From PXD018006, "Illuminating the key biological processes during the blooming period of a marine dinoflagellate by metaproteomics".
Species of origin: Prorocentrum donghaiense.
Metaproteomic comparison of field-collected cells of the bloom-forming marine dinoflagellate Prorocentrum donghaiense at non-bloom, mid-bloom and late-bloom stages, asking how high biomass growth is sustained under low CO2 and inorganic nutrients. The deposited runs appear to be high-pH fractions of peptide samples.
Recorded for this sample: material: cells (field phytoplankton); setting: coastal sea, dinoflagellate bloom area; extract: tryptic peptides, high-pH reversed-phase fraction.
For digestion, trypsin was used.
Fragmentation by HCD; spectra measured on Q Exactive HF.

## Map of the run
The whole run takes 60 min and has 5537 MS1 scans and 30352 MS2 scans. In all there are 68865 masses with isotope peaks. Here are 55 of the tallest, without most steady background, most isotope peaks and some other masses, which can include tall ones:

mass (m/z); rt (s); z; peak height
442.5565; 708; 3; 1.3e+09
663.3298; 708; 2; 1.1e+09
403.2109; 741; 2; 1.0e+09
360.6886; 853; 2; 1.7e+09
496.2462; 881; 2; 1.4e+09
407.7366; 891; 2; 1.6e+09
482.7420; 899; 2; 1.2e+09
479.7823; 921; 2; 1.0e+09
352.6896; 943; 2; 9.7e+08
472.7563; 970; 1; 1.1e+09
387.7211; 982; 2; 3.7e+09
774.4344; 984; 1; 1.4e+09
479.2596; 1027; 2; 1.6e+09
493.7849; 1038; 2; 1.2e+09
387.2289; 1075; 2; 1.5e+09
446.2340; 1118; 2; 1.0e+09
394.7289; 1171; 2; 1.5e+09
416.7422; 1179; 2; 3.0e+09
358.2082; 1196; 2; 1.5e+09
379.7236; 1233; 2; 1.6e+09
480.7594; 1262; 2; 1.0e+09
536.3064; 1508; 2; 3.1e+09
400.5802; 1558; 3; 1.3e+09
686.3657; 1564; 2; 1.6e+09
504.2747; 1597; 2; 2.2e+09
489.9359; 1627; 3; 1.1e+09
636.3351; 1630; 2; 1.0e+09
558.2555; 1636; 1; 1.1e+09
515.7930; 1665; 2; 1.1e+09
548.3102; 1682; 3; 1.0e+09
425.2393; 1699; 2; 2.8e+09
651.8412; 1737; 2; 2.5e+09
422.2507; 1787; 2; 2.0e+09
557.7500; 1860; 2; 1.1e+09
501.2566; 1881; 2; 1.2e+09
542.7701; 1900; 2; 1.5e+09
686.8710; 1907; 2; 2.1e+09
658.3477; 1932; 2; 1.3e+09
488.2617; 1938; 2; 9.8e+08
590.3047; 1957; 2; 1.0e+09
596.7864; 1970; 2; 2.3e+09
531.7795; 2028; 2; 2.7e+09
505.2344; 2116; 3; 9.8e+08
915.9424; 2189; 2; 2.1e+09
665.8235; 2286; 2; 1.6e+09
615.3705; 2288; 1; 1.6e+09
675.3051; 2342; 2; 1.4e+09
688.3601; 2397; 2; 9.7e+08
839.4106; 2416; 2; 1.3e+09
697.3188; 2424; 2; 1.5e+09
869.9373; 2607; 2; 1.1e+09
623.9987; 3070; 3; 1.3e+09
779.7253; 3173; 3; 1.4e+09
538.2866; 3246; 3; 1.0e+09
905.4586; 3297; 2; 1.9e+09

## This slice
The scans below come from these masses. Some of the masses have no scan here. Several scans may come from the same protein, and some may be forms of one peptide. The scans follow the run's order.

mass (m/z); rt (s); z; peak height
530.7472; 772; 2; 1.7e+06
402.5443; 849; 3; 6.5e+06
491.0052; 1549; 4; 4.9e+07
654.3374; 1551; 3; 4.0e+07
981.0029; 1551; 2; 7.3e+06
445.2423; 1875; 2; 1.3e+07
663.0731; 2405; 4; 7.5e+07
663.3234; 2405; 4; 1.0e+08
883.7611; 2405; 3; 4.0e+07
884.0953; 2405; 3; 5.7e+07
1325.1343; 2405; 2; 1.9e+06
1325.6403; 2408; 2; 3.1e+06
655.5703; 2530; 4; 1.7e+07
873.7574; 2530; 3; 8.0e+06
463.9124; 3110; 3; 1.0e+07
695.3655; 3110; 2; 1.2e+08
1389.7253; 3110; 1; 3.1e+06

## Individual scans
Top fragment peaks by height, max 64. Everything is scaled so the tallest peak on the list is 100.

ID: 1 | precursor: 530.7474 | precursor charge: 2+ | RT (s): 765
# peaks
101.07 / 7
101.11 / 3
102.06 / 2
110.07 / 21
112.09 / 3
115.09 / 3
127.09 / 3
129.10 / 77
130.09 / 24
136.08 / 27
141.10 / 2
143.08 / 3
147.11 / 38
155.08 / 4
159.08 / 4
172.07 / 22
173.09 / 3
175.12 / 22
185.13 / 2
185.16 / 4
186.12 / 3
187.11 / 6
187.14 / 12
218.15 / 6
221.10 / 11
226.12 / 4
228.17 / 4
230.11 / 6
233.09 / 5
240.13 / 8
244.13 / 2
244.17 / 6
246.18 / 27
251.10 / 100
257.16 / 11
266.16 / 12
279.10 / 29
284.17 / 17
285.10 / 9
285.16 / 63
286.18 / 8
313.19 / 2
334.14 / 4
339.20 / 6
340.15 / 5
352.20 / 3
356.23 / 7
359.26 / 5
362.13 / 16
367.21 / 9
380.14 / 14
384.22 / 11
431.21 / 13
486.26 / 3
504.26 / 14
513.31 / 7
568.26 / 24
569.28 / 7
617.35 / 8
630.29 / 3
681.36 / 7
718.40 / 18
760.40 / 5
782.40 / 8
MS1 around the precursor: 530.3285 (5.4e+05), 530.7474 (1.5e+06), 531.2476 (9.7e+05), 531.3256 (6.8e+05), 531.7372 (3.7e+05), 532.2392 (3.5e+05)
Match: DYTIHM[+15.9949]HK (0.99)
From: 60S ribosomal protein L31 (PCOR1329_LOCUS19084, A0ABN9RAM5, Prorocentrum cordatum)
Peaks accounted for: 147.11 (y1), 284.17 (y2), 431.21 (y3), 568.26 (y4), 681.36 (y5), 782.40 (y6), 279.10 (b2), 380.14 (b3), 630.29 (b5), 129.10 (y1-H2O), 130.09 (y1-NH3), 266.16 (y2-H2O), 367.21 (y3-CH4SO), 504.26 (y4-CH4SO), 617.35 (y5-CH4SO), 718.40 (y6-CH4SO), 362.13 (b3-H2O), 251.10 (a2), 285.10 (internal-HM[+15.9949]), 352.20 (internal-TIH), 101.11 (K immonium), 110.07 (H immonium), 136.08 (Y immonium)

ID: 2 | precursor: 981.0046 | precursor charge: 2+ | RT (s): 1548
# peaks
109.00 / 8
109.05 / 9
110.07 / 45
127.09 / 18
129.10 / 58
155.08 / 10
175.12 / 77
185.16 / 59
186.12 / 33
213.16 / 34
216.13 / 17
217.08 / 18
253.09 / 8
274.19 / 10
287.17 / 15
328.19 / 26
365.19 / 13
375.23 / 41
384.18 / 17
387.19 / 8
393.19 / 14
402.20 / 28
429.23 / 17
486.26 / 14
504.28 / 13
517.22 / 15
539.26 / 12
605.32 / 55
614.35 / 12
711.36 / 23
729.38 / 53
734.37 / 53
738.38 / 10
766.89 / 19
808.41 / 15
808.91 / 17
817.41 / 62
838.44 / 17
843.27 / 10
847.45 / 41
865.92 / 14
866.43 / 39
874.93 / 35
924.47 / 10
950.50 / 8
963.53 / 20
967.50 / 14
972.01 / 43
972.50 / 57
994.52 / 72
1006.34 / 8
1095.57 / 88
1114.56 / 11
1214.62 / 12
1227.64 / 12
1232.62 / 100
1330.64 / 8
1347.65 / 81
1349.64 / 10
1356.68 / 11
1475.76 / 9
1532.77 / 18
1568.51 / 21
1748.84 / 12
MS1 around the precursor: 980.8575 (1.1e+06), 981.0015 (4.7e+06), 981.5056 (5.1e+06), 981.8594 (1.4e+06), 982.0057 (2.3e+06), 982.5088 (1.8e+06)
Match: LVDTGKDHTFIETETVR (0.99)
From: Coatomer subunit delta (PCOR1329_LOCUS25487, A0ABN9S0V0, Prorocentrum cordatum)
Peaks accounted for: 175.12 (y1), 274.19 (y2), 375.23 (y3), 504.28 (y4), 605.32 (y5), 734.37 (y6), 847.45 (y7), 994.52 (y8), 1095.57 (y9), 1232.62 (y10), 1347.65 (y11), 1475.76 (y12), 738.38 (y12²⁺), 1532.77 (y13), 766.89 (y13²⁺), 817.41 (y14²⁺), 1748.84 (y15), 874.93 (y15²⁺), 924.47 (y16²⁺), 213.16 (b2), 328.19 (b3), 429.23 (b4), 486.26 (b5), 614.35 (b6), 729.38 (b7), 866.43 (b8), 1114.56 (b10), 1227.64 (b11), 1356.68 (b12), 1214.62 (y10-H2O), 808.41 (y14-H2O²⁺), 808.91 (y14-NH3²⁺), 865.92 (y15-H2O²⁺), 711.36 (b7-H2O), 185.16 (a2), 838.44 (a8), 186.12 (internal-GK), 217.08 (internal-DT), 253.09 (internal-DH), 287.17 (internal-TGK), 402.20 (internal-DTGK), 110.07 (H immonium)

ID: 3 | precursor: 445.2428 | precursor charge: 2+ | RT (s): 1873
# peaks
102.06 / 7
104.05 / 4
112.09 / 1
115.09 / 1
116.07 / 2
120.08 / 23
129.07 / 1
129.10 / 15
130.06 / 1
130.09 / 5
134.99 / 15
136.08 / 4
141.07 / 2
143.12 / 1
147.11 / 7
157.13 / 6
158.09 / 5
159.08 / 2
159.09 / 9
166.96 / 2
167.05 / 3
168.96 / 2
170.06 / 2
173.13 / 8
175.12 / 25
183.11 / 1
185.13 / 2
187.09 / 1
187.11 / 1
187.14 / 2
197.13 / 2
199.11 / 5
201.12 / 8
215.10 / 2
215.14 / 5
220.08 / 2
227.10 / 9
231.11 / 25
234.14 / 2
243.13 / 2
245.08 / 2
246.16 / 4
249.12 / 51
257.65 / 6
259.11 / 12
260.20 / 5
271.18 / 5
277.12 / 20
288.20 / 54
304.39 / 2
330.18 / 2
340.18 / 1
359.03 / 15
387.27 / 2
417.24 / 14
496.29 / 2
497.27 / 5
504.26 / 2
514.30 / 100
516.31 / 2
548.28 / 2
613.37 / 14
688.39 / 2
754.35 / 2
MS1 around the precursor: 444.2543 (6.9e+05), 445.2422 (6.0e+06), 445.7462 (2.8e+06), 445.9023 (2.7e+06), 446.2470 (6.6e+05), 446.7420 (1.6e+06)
Match: EFVPELR (0.85)
From: Photolyase/cryptochrome alpha/beta domain-containing protein (PCOR1329_LOCUS56521, A0ABN9VBK1, Prorocentrum cordatum)
Peaks accounted for: 175.12 (y1), 288.20 (y2), 417.24 (y3), 514.30 (y4), 257.65 (y4²⁺), 613.37 (y5), 277.12 (b2), 158.09 (y1-NH3), 271.18 (y2-NH3), 496.29 (y4-H2O), 497.27 (y4-NH3), 259.11 (b2-H2O), 102.06 (a1), 249.12 (a2), 197.13 (internal-VP), 199.11 (internal-PE-CO), 215.14 (internal-EL-CO), 227.10 (internal-PE), 243.13 (internal-EL), 112.09 (R-NH3 immonium), 120.08 (F immonium)

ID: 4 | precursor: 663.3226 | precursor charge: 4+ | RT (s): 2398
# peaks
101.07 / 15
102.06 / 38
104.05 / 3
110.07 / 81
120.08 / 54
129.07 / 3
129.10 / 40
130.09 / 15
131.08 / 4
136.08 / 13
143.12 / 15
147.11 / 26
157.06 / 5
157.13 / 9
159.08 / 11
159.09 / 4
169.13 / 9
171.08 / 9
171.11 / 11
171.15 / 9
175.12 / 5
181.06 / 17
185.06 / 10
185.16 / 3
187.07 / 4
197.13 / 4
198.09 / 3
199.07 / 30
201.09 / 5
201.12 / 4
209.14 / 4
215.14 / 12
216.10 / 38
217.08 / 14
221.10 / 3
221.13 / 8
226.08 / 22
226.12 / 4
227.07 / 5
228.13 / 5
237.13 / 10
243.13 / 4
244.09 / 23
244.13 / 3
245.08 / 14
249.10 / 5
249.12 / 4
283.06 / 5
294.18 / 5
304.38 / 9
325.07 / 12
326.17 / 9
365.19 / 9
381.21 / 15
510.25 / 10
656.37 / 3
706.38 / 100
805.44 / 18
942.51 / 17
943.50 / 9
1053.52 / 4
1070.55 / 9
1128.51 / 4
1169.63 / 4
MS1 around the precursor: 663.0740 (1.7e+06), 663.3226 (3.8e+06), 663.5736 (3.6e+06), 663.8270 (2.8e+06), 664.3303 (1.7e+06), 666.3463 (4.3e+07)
Match: NEDEDATDKTFTLVQHVPVESFK at M+1 (0.90)
From: a variant or close relative of 60S ribosomal protein L31 (PCOR1329_LOCUS19084, A0ABN9RAM5, Prorocentrum cordatum)
Peaks accounted for: 147.11 (y1), 294.18 (y2), 381.21 (y3), 510.25 (y4), 706.38 (y6), 805.44 (y7), 942.51 (y8), 1169.63 (y10), 244.09 (b2), 129.10 (y1-H2O), 130.09 (y1-NH3), 226.08 (b2-H2O), 227.07 (b2-NH3), 216.10 (a2), 159.08 (internal-DA-CO), 169.13 (internal-VP-CO), 187.07 (internal-DA), 197.13 (internal-VP), 199.07 (internal-TD-H2O), 209.14 (internal-HV-CO), 215.14 (internal-TL), 217.08 (internal-TD), 221.13 (internal-TF-CO), 228.13 (internal-VQ), 237.13 (internal-HV), 244.13 (internal-DK), 245.08 (internal-ED), 249.12 (internal-TF), 326.17 (internal-PVE), 365.19 (internal-VQH), 101.07 (Q immonium), 102.06 (E immonium), 110.07 (H immonium), 120.08 (F immonium)

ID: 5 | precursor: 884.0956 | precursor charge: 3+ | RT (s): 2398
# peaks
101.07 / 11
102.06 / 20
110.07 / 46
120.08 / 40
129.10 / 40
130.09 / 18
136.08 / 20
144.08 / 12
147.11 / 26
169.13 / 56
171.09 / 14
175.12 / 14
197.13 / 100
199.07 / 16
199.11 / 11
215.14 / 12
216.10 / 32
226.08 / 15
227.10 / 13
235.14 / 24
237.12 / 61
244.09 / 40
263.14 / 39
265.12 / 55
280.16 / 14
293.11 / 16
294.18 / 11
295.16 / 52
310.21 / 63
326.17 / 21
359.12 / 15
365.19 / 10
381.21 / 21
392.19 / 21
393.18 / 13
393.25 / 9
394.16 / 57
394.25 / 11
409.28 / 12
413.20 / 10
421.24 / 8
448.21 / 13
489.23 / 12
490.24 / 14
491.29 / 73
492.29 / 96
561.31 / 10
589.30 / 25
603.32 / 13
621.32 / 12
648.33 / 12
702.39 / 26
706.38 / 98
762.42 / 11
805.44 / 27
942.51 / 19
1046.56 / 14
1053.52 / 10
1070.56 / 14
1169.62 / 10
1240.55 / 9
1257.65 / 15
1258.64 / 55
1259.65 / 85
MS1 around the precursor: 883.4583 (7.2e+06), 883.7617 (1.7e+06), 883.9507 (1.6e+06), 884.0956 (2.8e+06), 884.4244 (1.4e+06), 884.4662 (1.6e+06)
Match: NEDEDATDKTFTLVQHVPVESFK at M+1 (0.90)
From: a variant or close relative of 60S ribosomal protein L31 (PCOR1329_LOCUS19084, A0ABN9RAM5, Prorocentrum cordatum)
Peaks accounted for: 147.11 (y1), 294.18 (y2), 381.21 (y3), 706.38 (y6), 805.44 (y7), 942.51 (y8), 1070.56 (y9), 1169.62 (y10), 244.09 (b2), 359.12 (b3), 129.10 (y1-H2O), 130.09 (y1-NH3), 1053.52 (y9-NH3), 226.08 (b2-H2O), 216.10 (a2), 326.17 (internal-PVE), 365.19 (internal-VQH), 413.20 (internal-PVES), 101.07 (Q immonium), 102.06 (E immonium), 110.07 (H immonium), 120.08 (F immonium)

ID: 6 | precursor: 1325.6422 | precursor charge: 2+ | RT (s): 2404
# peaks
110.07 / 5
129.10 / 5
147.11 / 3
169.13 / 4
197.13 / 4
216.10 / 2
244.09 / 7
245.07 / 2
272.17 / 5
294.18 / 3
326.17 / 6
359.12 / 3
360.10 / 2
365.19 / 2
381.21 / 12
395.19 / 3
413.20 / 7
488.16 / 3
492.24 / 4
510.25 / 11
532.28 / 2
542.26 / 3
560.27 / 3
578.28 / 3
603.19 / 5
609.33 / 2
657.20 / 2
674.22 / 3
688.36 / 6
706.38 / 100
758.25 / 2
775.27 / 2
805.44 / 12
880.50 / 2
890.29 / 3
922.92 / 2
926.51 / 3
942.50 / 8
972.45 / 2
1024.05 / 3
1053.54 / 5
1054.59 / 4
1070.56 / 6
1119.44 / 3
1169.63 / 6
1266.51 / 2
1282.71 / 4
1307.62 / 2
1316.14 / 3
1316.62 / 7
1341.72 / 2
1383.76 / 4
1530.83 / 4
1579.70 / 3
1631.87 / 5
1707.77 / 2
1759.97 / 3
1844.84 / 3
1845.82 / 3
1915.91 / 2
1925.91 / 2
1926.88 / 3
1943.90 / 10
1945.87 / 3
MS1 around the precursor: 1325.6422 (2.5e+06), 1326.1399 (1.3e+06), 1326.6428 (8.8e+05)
Match: NEDEDATDKTFTLVQHVPVESFK at M+1 (0.99)
From: a variant or close relative of 60S ribosomal protein L31 (PCOR1329_LOCUS19084, A0ABN9RAM5, Prorocentrum cordatum)
Peaks accounted for: 147.11 (y1), 294.18 (y2), 381.21 (y3), 510.25 (y4), 609.33 (y5), 706.38 (y6), 805.44 (y7), 942.50 (y8), 1070.56 (y9), 1169.63 (y10), 1282.71 (y11), 1383.76 (y12), 1530.83 (y13), 1631.87 (y14), 1759.97 (y15), 1024.05 (y18²⁺), 244.09 (b2), 359.12 (b3), 488.16 (b4), 603.19 (b5), 674.22 (b6), 775.27 (b7), 890.29 (b8), 1119.44 (b10), 1266.51 (b11), 1579.70 (b14), 1707.77 (b15), 1844.84 (b16), 922.92 (b16²⁺), 1943.90 (b17), 972.45 (b17²⁺), 129.10 (y1-H2O), 492.24 (y4-H2O), 688.36 (y6-H2O), 1053.54 (y9-NH3), 657.20 (b6-NH3), 758.25 (b7-NH3), 1926.88 (b17-NH3), 216.10 (a2), 1915.91 (a17), 1316.14 (precursor-H2O²⁺), 1316.62 (precursor-NH3²⁺), 169.13 (internal-VP-CO), 197.13 (internal-VP), 245.07 (internal-ED), 326.17 (internal-PVE), 360.10 (internal-DED), 365.19 (internal-VQH), 413.20 (internal-PVES), 560.27 (internal-PVESF), 110.07 (H immonium)

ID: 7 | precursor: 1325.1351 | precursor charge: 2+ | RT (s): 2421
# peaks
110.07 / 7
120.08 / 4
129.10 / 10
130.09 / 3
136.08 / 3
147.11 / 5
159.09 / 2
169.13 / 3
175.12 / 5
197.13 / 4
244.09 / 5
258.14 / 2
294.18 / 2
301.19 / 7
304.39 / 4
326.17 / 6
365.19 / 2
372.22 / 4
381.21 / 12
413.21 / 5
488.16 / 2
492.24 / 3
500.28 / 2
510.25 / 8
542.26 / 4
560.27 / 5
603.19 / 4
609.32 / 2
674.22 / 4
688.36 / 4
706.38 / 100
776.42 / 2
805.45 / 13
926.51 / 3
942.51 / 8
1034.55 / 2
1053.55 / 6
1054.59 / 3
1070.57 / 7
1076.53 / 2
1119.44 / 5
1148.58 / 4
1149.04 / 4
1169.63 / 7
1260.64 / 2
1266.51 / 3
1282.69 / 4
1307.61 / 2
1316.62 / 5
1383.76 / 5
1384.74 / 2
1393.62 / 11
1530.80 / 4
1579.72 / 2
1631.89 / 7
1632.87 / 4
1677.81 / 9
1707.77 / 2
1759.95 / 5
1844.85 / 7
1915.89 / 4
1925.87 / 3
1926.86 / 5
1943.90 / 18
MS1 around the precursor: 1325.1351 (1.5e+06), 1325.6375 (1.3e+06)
Match: NEDEDATDKTFTLVQHVPVESFK (0.99)
From: a variant or close relative of 60S ribosomal protein L31 (PCOR1329_LOCUS19084, A0ABN9RAM5, Prorocentrum cordatum)
Peaks accounted for: 147.11 (y1), 294.18 (y2), 381.21 (y3), 510.25 (y4), 609.32 (y5), 706.38 (y6), 805.45 (y7), 942.51 (y8), 1070.57 (y9), 1169.63 (y10), 1282.69 (y11), 1383.76 (y12), 1530.80 (y13), 1631.89 (y14), 1759.95 (y15), 244.09 (b2), 488.16 (b4), 603.19 (b5), 674.22 (b6), 1119.44 (b10), 1266.51 (b11), 1579.72 (b14), 1707.77 (b15), 1844.85 (b16), 1943.90 (b17), 129.10 (y1-H2O), 130.09 (y1-NH3), 492.24 (y4-H2O), 688.36 (y6-H2O), 1053.55 (y9-NH3), 1925.87 (b17-H2O), 1926.86 (b17-NH3), 1915.89 (a17), 1316.62 (precursor-NH3²⁺), 169.13 (internal-VP-CO), 197.13 (internal-VP), 326.17 (internal-PVE), 365.19 (internal-VQH), 413.21 (internal-PVES), 560.27 (internal-PVESF), 110.07 (H immonium), 120.08 (F immonium)

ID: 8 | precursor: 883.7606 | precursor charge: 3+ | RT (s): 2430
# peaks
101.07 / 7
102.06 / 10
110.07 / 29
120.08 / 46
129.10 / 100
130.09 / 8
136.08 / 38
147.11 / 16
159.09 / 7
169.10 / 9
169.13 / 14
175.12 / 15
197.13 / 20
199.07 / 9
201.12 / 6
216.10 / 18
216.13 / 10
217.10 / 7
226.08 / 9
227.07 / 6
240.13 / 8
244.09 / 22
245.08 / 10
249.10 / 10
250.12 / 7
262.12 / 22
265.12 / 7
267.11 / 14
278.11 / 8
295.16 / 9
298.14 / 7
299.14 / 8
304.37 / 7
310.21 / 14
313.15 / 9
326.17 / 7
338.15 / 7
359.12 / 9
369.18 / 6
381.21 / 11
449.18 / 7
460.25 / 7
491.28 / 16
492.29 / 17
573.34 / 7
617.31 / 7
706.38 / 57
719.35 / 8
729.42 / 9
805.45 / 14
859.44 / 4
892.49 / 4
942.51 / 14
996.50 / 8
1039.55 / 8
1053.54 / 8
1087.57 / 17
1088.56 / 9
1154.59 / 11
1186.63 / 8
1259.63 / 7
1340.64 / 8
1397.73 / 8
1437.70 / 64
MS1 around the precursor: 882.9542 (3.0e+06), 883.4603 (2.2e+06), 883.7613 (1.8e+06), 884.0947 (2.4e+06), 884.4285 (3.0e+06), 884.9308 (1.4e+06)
Same neutral mass as scan 7, at another charge and at about the same time. Shared peaks include that scan's b2, y1, y3, y6, y7 and y8.
Match: NEDEDATDKTFTLVQHVPVESFK (0.90)
From: a variant or close relative of 60S ribosomal protein L31 (PCOR1329_LOCUS19084, A0ABN9RAM5, Prorocentrum cordatum)
Peaks accounted for: 147.11 (y1), 381.21 (y3), 706.38 (y6), 805.45 (y7), 942.51 (y8), 244.09 (b2), 359.12 (b3), 129.10 (y1-H2O), 130.09 (y1-NH3), 1053.54 (y9-NH3), 226.08 (b2-H2O), 227.07 (b2-NH3), 216.10 (a2), 326.17 (internal-PVE), 101.07 (Q immonium), 102.06 (E immonium), 110.07 (H immonium), 120.08 (F immonium)

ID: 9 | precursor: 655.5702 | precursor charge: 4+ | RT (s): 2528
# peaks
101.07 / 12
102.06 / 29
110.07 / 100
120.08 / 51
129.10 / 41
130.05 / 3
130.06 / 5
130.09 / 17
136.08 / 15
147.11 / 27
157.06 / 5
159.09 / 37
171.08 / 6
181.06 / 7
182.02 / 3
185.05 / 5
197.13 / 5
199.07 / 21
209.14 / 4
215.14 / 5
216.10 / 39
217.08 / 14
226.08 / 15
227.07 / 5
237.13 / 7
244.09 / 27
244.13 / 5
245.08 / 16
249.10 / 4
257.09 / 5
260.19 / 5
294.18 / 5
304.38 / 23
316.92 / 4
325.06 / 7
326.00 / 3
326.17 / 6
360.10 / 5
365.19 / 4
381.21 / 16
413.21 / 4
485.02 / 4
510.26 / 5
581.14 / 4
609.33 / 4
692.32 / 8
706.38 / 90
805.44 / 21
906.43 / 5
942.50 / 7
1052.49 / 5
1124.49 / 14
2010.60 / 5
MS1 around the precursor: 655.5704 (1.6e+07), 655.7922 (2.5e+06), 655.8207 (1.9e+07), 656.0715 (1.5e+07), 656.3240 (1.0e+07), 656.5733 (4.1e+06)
Match: NEDEDAADKTFTLVQHVPVESFK (0.90)
From: 60S ribosomal protein L31 (PCOR1329_LOCUS19084, A0ABN9RAM5, Prorocentrum cordatum)
Peaks accounted for: 147.11 (y1), 294.18 (y2), 381.21 (y3), 510.26 (y4), 609.33 (y5), 706.38 (y6), 805.44 (y7), 942.50 (y8), 244.09 (b2), 129.10 (y1-H2O), 130.09 (y1-NH3), 226.08 (b2-H2O), 227.07 (b2-NH3), 216.10 (a2), 197.13 (internal-VP), 199.07 (internal-ES-H2O), 209.14 (internal-HV-CO), 215.14 (internal-TL), 217.08 (internal-ES), 237.13 (internal-HV), 244.13 (internal-DK), 245.08 (internal-ED), 326.17 (internal-PVE), 360.10 (internal-DED), 365.19 (internal-VQH), 101.07 (Q immonium), 102.06 (E immonium), 110.07 (H immonium), 120.08 (F immonium)

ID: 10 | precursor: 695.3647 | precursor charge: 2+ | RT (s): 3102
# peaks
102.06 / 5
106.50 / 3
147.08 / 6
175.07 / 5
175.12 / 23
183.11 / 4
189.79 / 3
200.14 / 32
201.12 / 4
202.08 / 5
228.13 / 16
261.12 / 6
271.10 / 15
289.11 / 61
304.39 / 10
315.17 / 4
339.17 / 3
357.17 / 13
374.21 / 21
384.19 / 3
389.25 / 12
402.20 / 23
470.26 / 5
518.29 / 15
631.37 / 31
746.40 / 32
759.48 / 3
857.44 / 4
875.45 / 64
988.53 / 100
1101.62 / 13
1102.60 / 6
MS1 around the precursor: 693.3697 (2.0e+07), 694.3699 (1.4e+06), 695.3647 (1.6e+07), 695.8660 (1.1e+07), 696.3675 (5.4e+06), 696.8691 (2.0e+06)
Match: SSNILEDIETLR (0.99)
From: Coatomer subunit delta (PCOR1329_LOCUS25487, A0ABN9S0V0, Prorocentrum cordatum)
Peaks accounted for: 175.12 (y1), 389.25 (y3), 518.29 (y4), 631.37 (y5), 746.40 (y6), 875.45 (y7), 988.53 (y8), 1101.62 (y9), 175.07 (b2), 289.11 (b3), 402.20 (b4), 857.44 (y7-H2O), 271.10 (b3-H2O), 384.19 (b4-H2O), 147.08 (a2), 261.12 (a3), 374.21 (a4), 200.14 (internal-NI-CO), 202.08 (internal-SN), 228.13 (internal-NI), 315.17 (internal-SNI), 470.26 (internal-NILE), 102.06 (E immonium)

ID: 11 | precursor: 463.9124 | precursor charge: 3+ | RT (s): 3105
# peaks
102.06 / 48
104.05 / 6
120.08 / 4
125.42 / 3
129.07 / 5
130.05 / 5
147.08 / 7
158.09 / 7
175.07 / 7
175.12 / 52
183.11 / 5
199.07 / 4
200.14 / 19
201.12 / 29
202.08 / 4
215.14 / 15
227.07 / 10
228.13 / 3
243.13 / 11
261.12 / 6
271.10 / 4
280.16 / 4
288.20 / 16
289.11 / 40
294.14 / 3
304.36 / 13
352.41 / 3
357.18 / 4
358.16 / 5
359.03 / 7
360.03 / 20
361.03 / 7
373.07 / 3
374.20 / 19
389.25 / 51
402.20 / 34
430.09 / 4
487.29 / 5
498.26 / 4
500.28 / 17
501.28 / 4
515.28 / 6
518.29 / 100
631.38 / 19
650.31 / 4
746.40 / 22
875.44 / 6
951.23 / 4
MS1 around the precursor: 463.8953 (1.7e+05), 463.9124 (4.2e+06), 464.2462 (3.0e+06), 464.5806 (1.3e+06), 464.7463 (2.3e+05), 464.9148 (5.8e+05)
The same neutral mass as scan 10, in a different charge state and at about the same time. The peaks in common include that scan's b3, b4, y1, y3, y4, y5, y6 and y7.
Match: SSNILEDIETLR (0.99)
From: Coatomer subunit delta (PCOR1329_LOCUS25487, A0ABN9S0V0, Prorocentrum cordatum)
Peaks accounted for: 175.12 (y1), 288.20 (y2), 389.25 (y3), 518.29 (y4), 631.38 (y5), 746.40 (y6), 875.44 (y7), 175.07 (b2), 289.11 (b3), 402.20 (b4), 515.28 (b5), 158.09 (y1-NH3), 500.28 (y4-H2O), 271.10 (b3-H2O), 498.26 (b5-NH3), 147.08 (a2), 261.12 (a3), 374.20 (a4), 487.29 (a5), 200.14 (internal-NI-CO), 202.08 (internal-SN), 215.14 (internal-TL), 228.13 (internal-NI), 243.13 (internal-LE), 358.16 (internal-LED), 102.06 (E immonium)

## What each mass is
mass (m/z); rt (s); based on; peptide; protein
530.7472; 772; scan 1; DYTIHM[+15.9949]HK; 60S ribosomal protein L31 (A0ABN9RAM5)
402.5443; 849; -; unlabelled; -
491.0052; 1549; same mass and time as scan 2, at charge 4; LVDTGKDHTFIETETVR; Coatomer subunit delta (A0ABN9S0V0)
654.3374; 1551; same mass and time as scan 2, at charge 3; LVDTGKDHTFIETETVR; Coatomer subunit delta (A0ABN9S0V0)
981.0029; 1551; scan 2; LVDTGKDHTFIETETVR; Coatomer subunit delta (A0ABN9S0V0)
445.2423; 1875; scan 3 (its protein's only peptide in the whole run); EFVPELR; Photolyase/cryptochrome alpha/beta domain-containing protein (A0ABN9VBK1) (rests on one peptide)
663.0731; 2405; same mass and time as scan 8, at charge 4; NEDEDATDKTFTLVQHVPVESFK; a variant or close relative of 60S ribosomal protein L31 (A0ABN9RAM5)
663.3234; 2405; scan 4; NEDEDATDKTFTLVQHVPVESFK at M+1; a variant or close relative of 60S ribosomal protein L31 (A0ABN9RAM5)
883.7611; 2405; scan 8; NEDEDATDKTFTLVQHVPVESFK; a variant or close relative of 60S ribosomal protein L31 (A0ABN9RAM5)
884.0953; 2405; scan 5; NEDEDATDKTFTLVQHVPVESFK at M+1; a variant or close relative of 60S ribosomal protein L31 (A0ABN9RAM5)
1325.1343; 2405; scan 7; NEDEDATDKTFTLVQHVPVESFK; a variant or close relative of 60S ribosomal protein L31 (A0ABN9RAM5)
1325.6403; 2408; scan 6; NEDEDATDKTFTLVQHVPVESFK at M+1; a variant or close relative of 60S ribosomal protein L31 (A0ABN9RAM5)
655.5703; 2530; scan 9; NEDEDAADKTFTLVQHVPVESFK; 60S ribosomal protein L31 (A0ABN9RAM5)
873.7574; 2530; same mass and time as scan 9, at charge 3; NEDEDAADKTFTLVQHVPVESFK; 60S ribosomal protein L31 (A0ABN9RAM5)
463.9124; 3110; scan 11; SSNILEDIETLR; Coatomer subunit delta (A0ABN9S0V0)
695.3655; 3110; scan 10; SSNILEDIETLR; Coatomer subunit delta (A0ABN9S0V0)
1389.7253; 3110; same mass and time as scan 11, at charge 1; SSNILEDIETLR; Coatomer subunit delta (A0ABN9S0V0)

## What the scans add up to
- Scans 1, 4, 5, 6, 7, 8 and 9: 3 peptides of 60S ribosomal protein L31 (PCOR1329_LOCUS19084, A0ABN9RAM5, Prorocentrum cordatum) or of its close relatives.
- Scans 2, 10 and 11: 2 peptides of Coatomer subunit delta (PCOR1329_LOCUS25487, A0ABN9S0V0, Prorocentrum cordatum). These scans cover residues 38-54 and 72-83 of its 525 residues.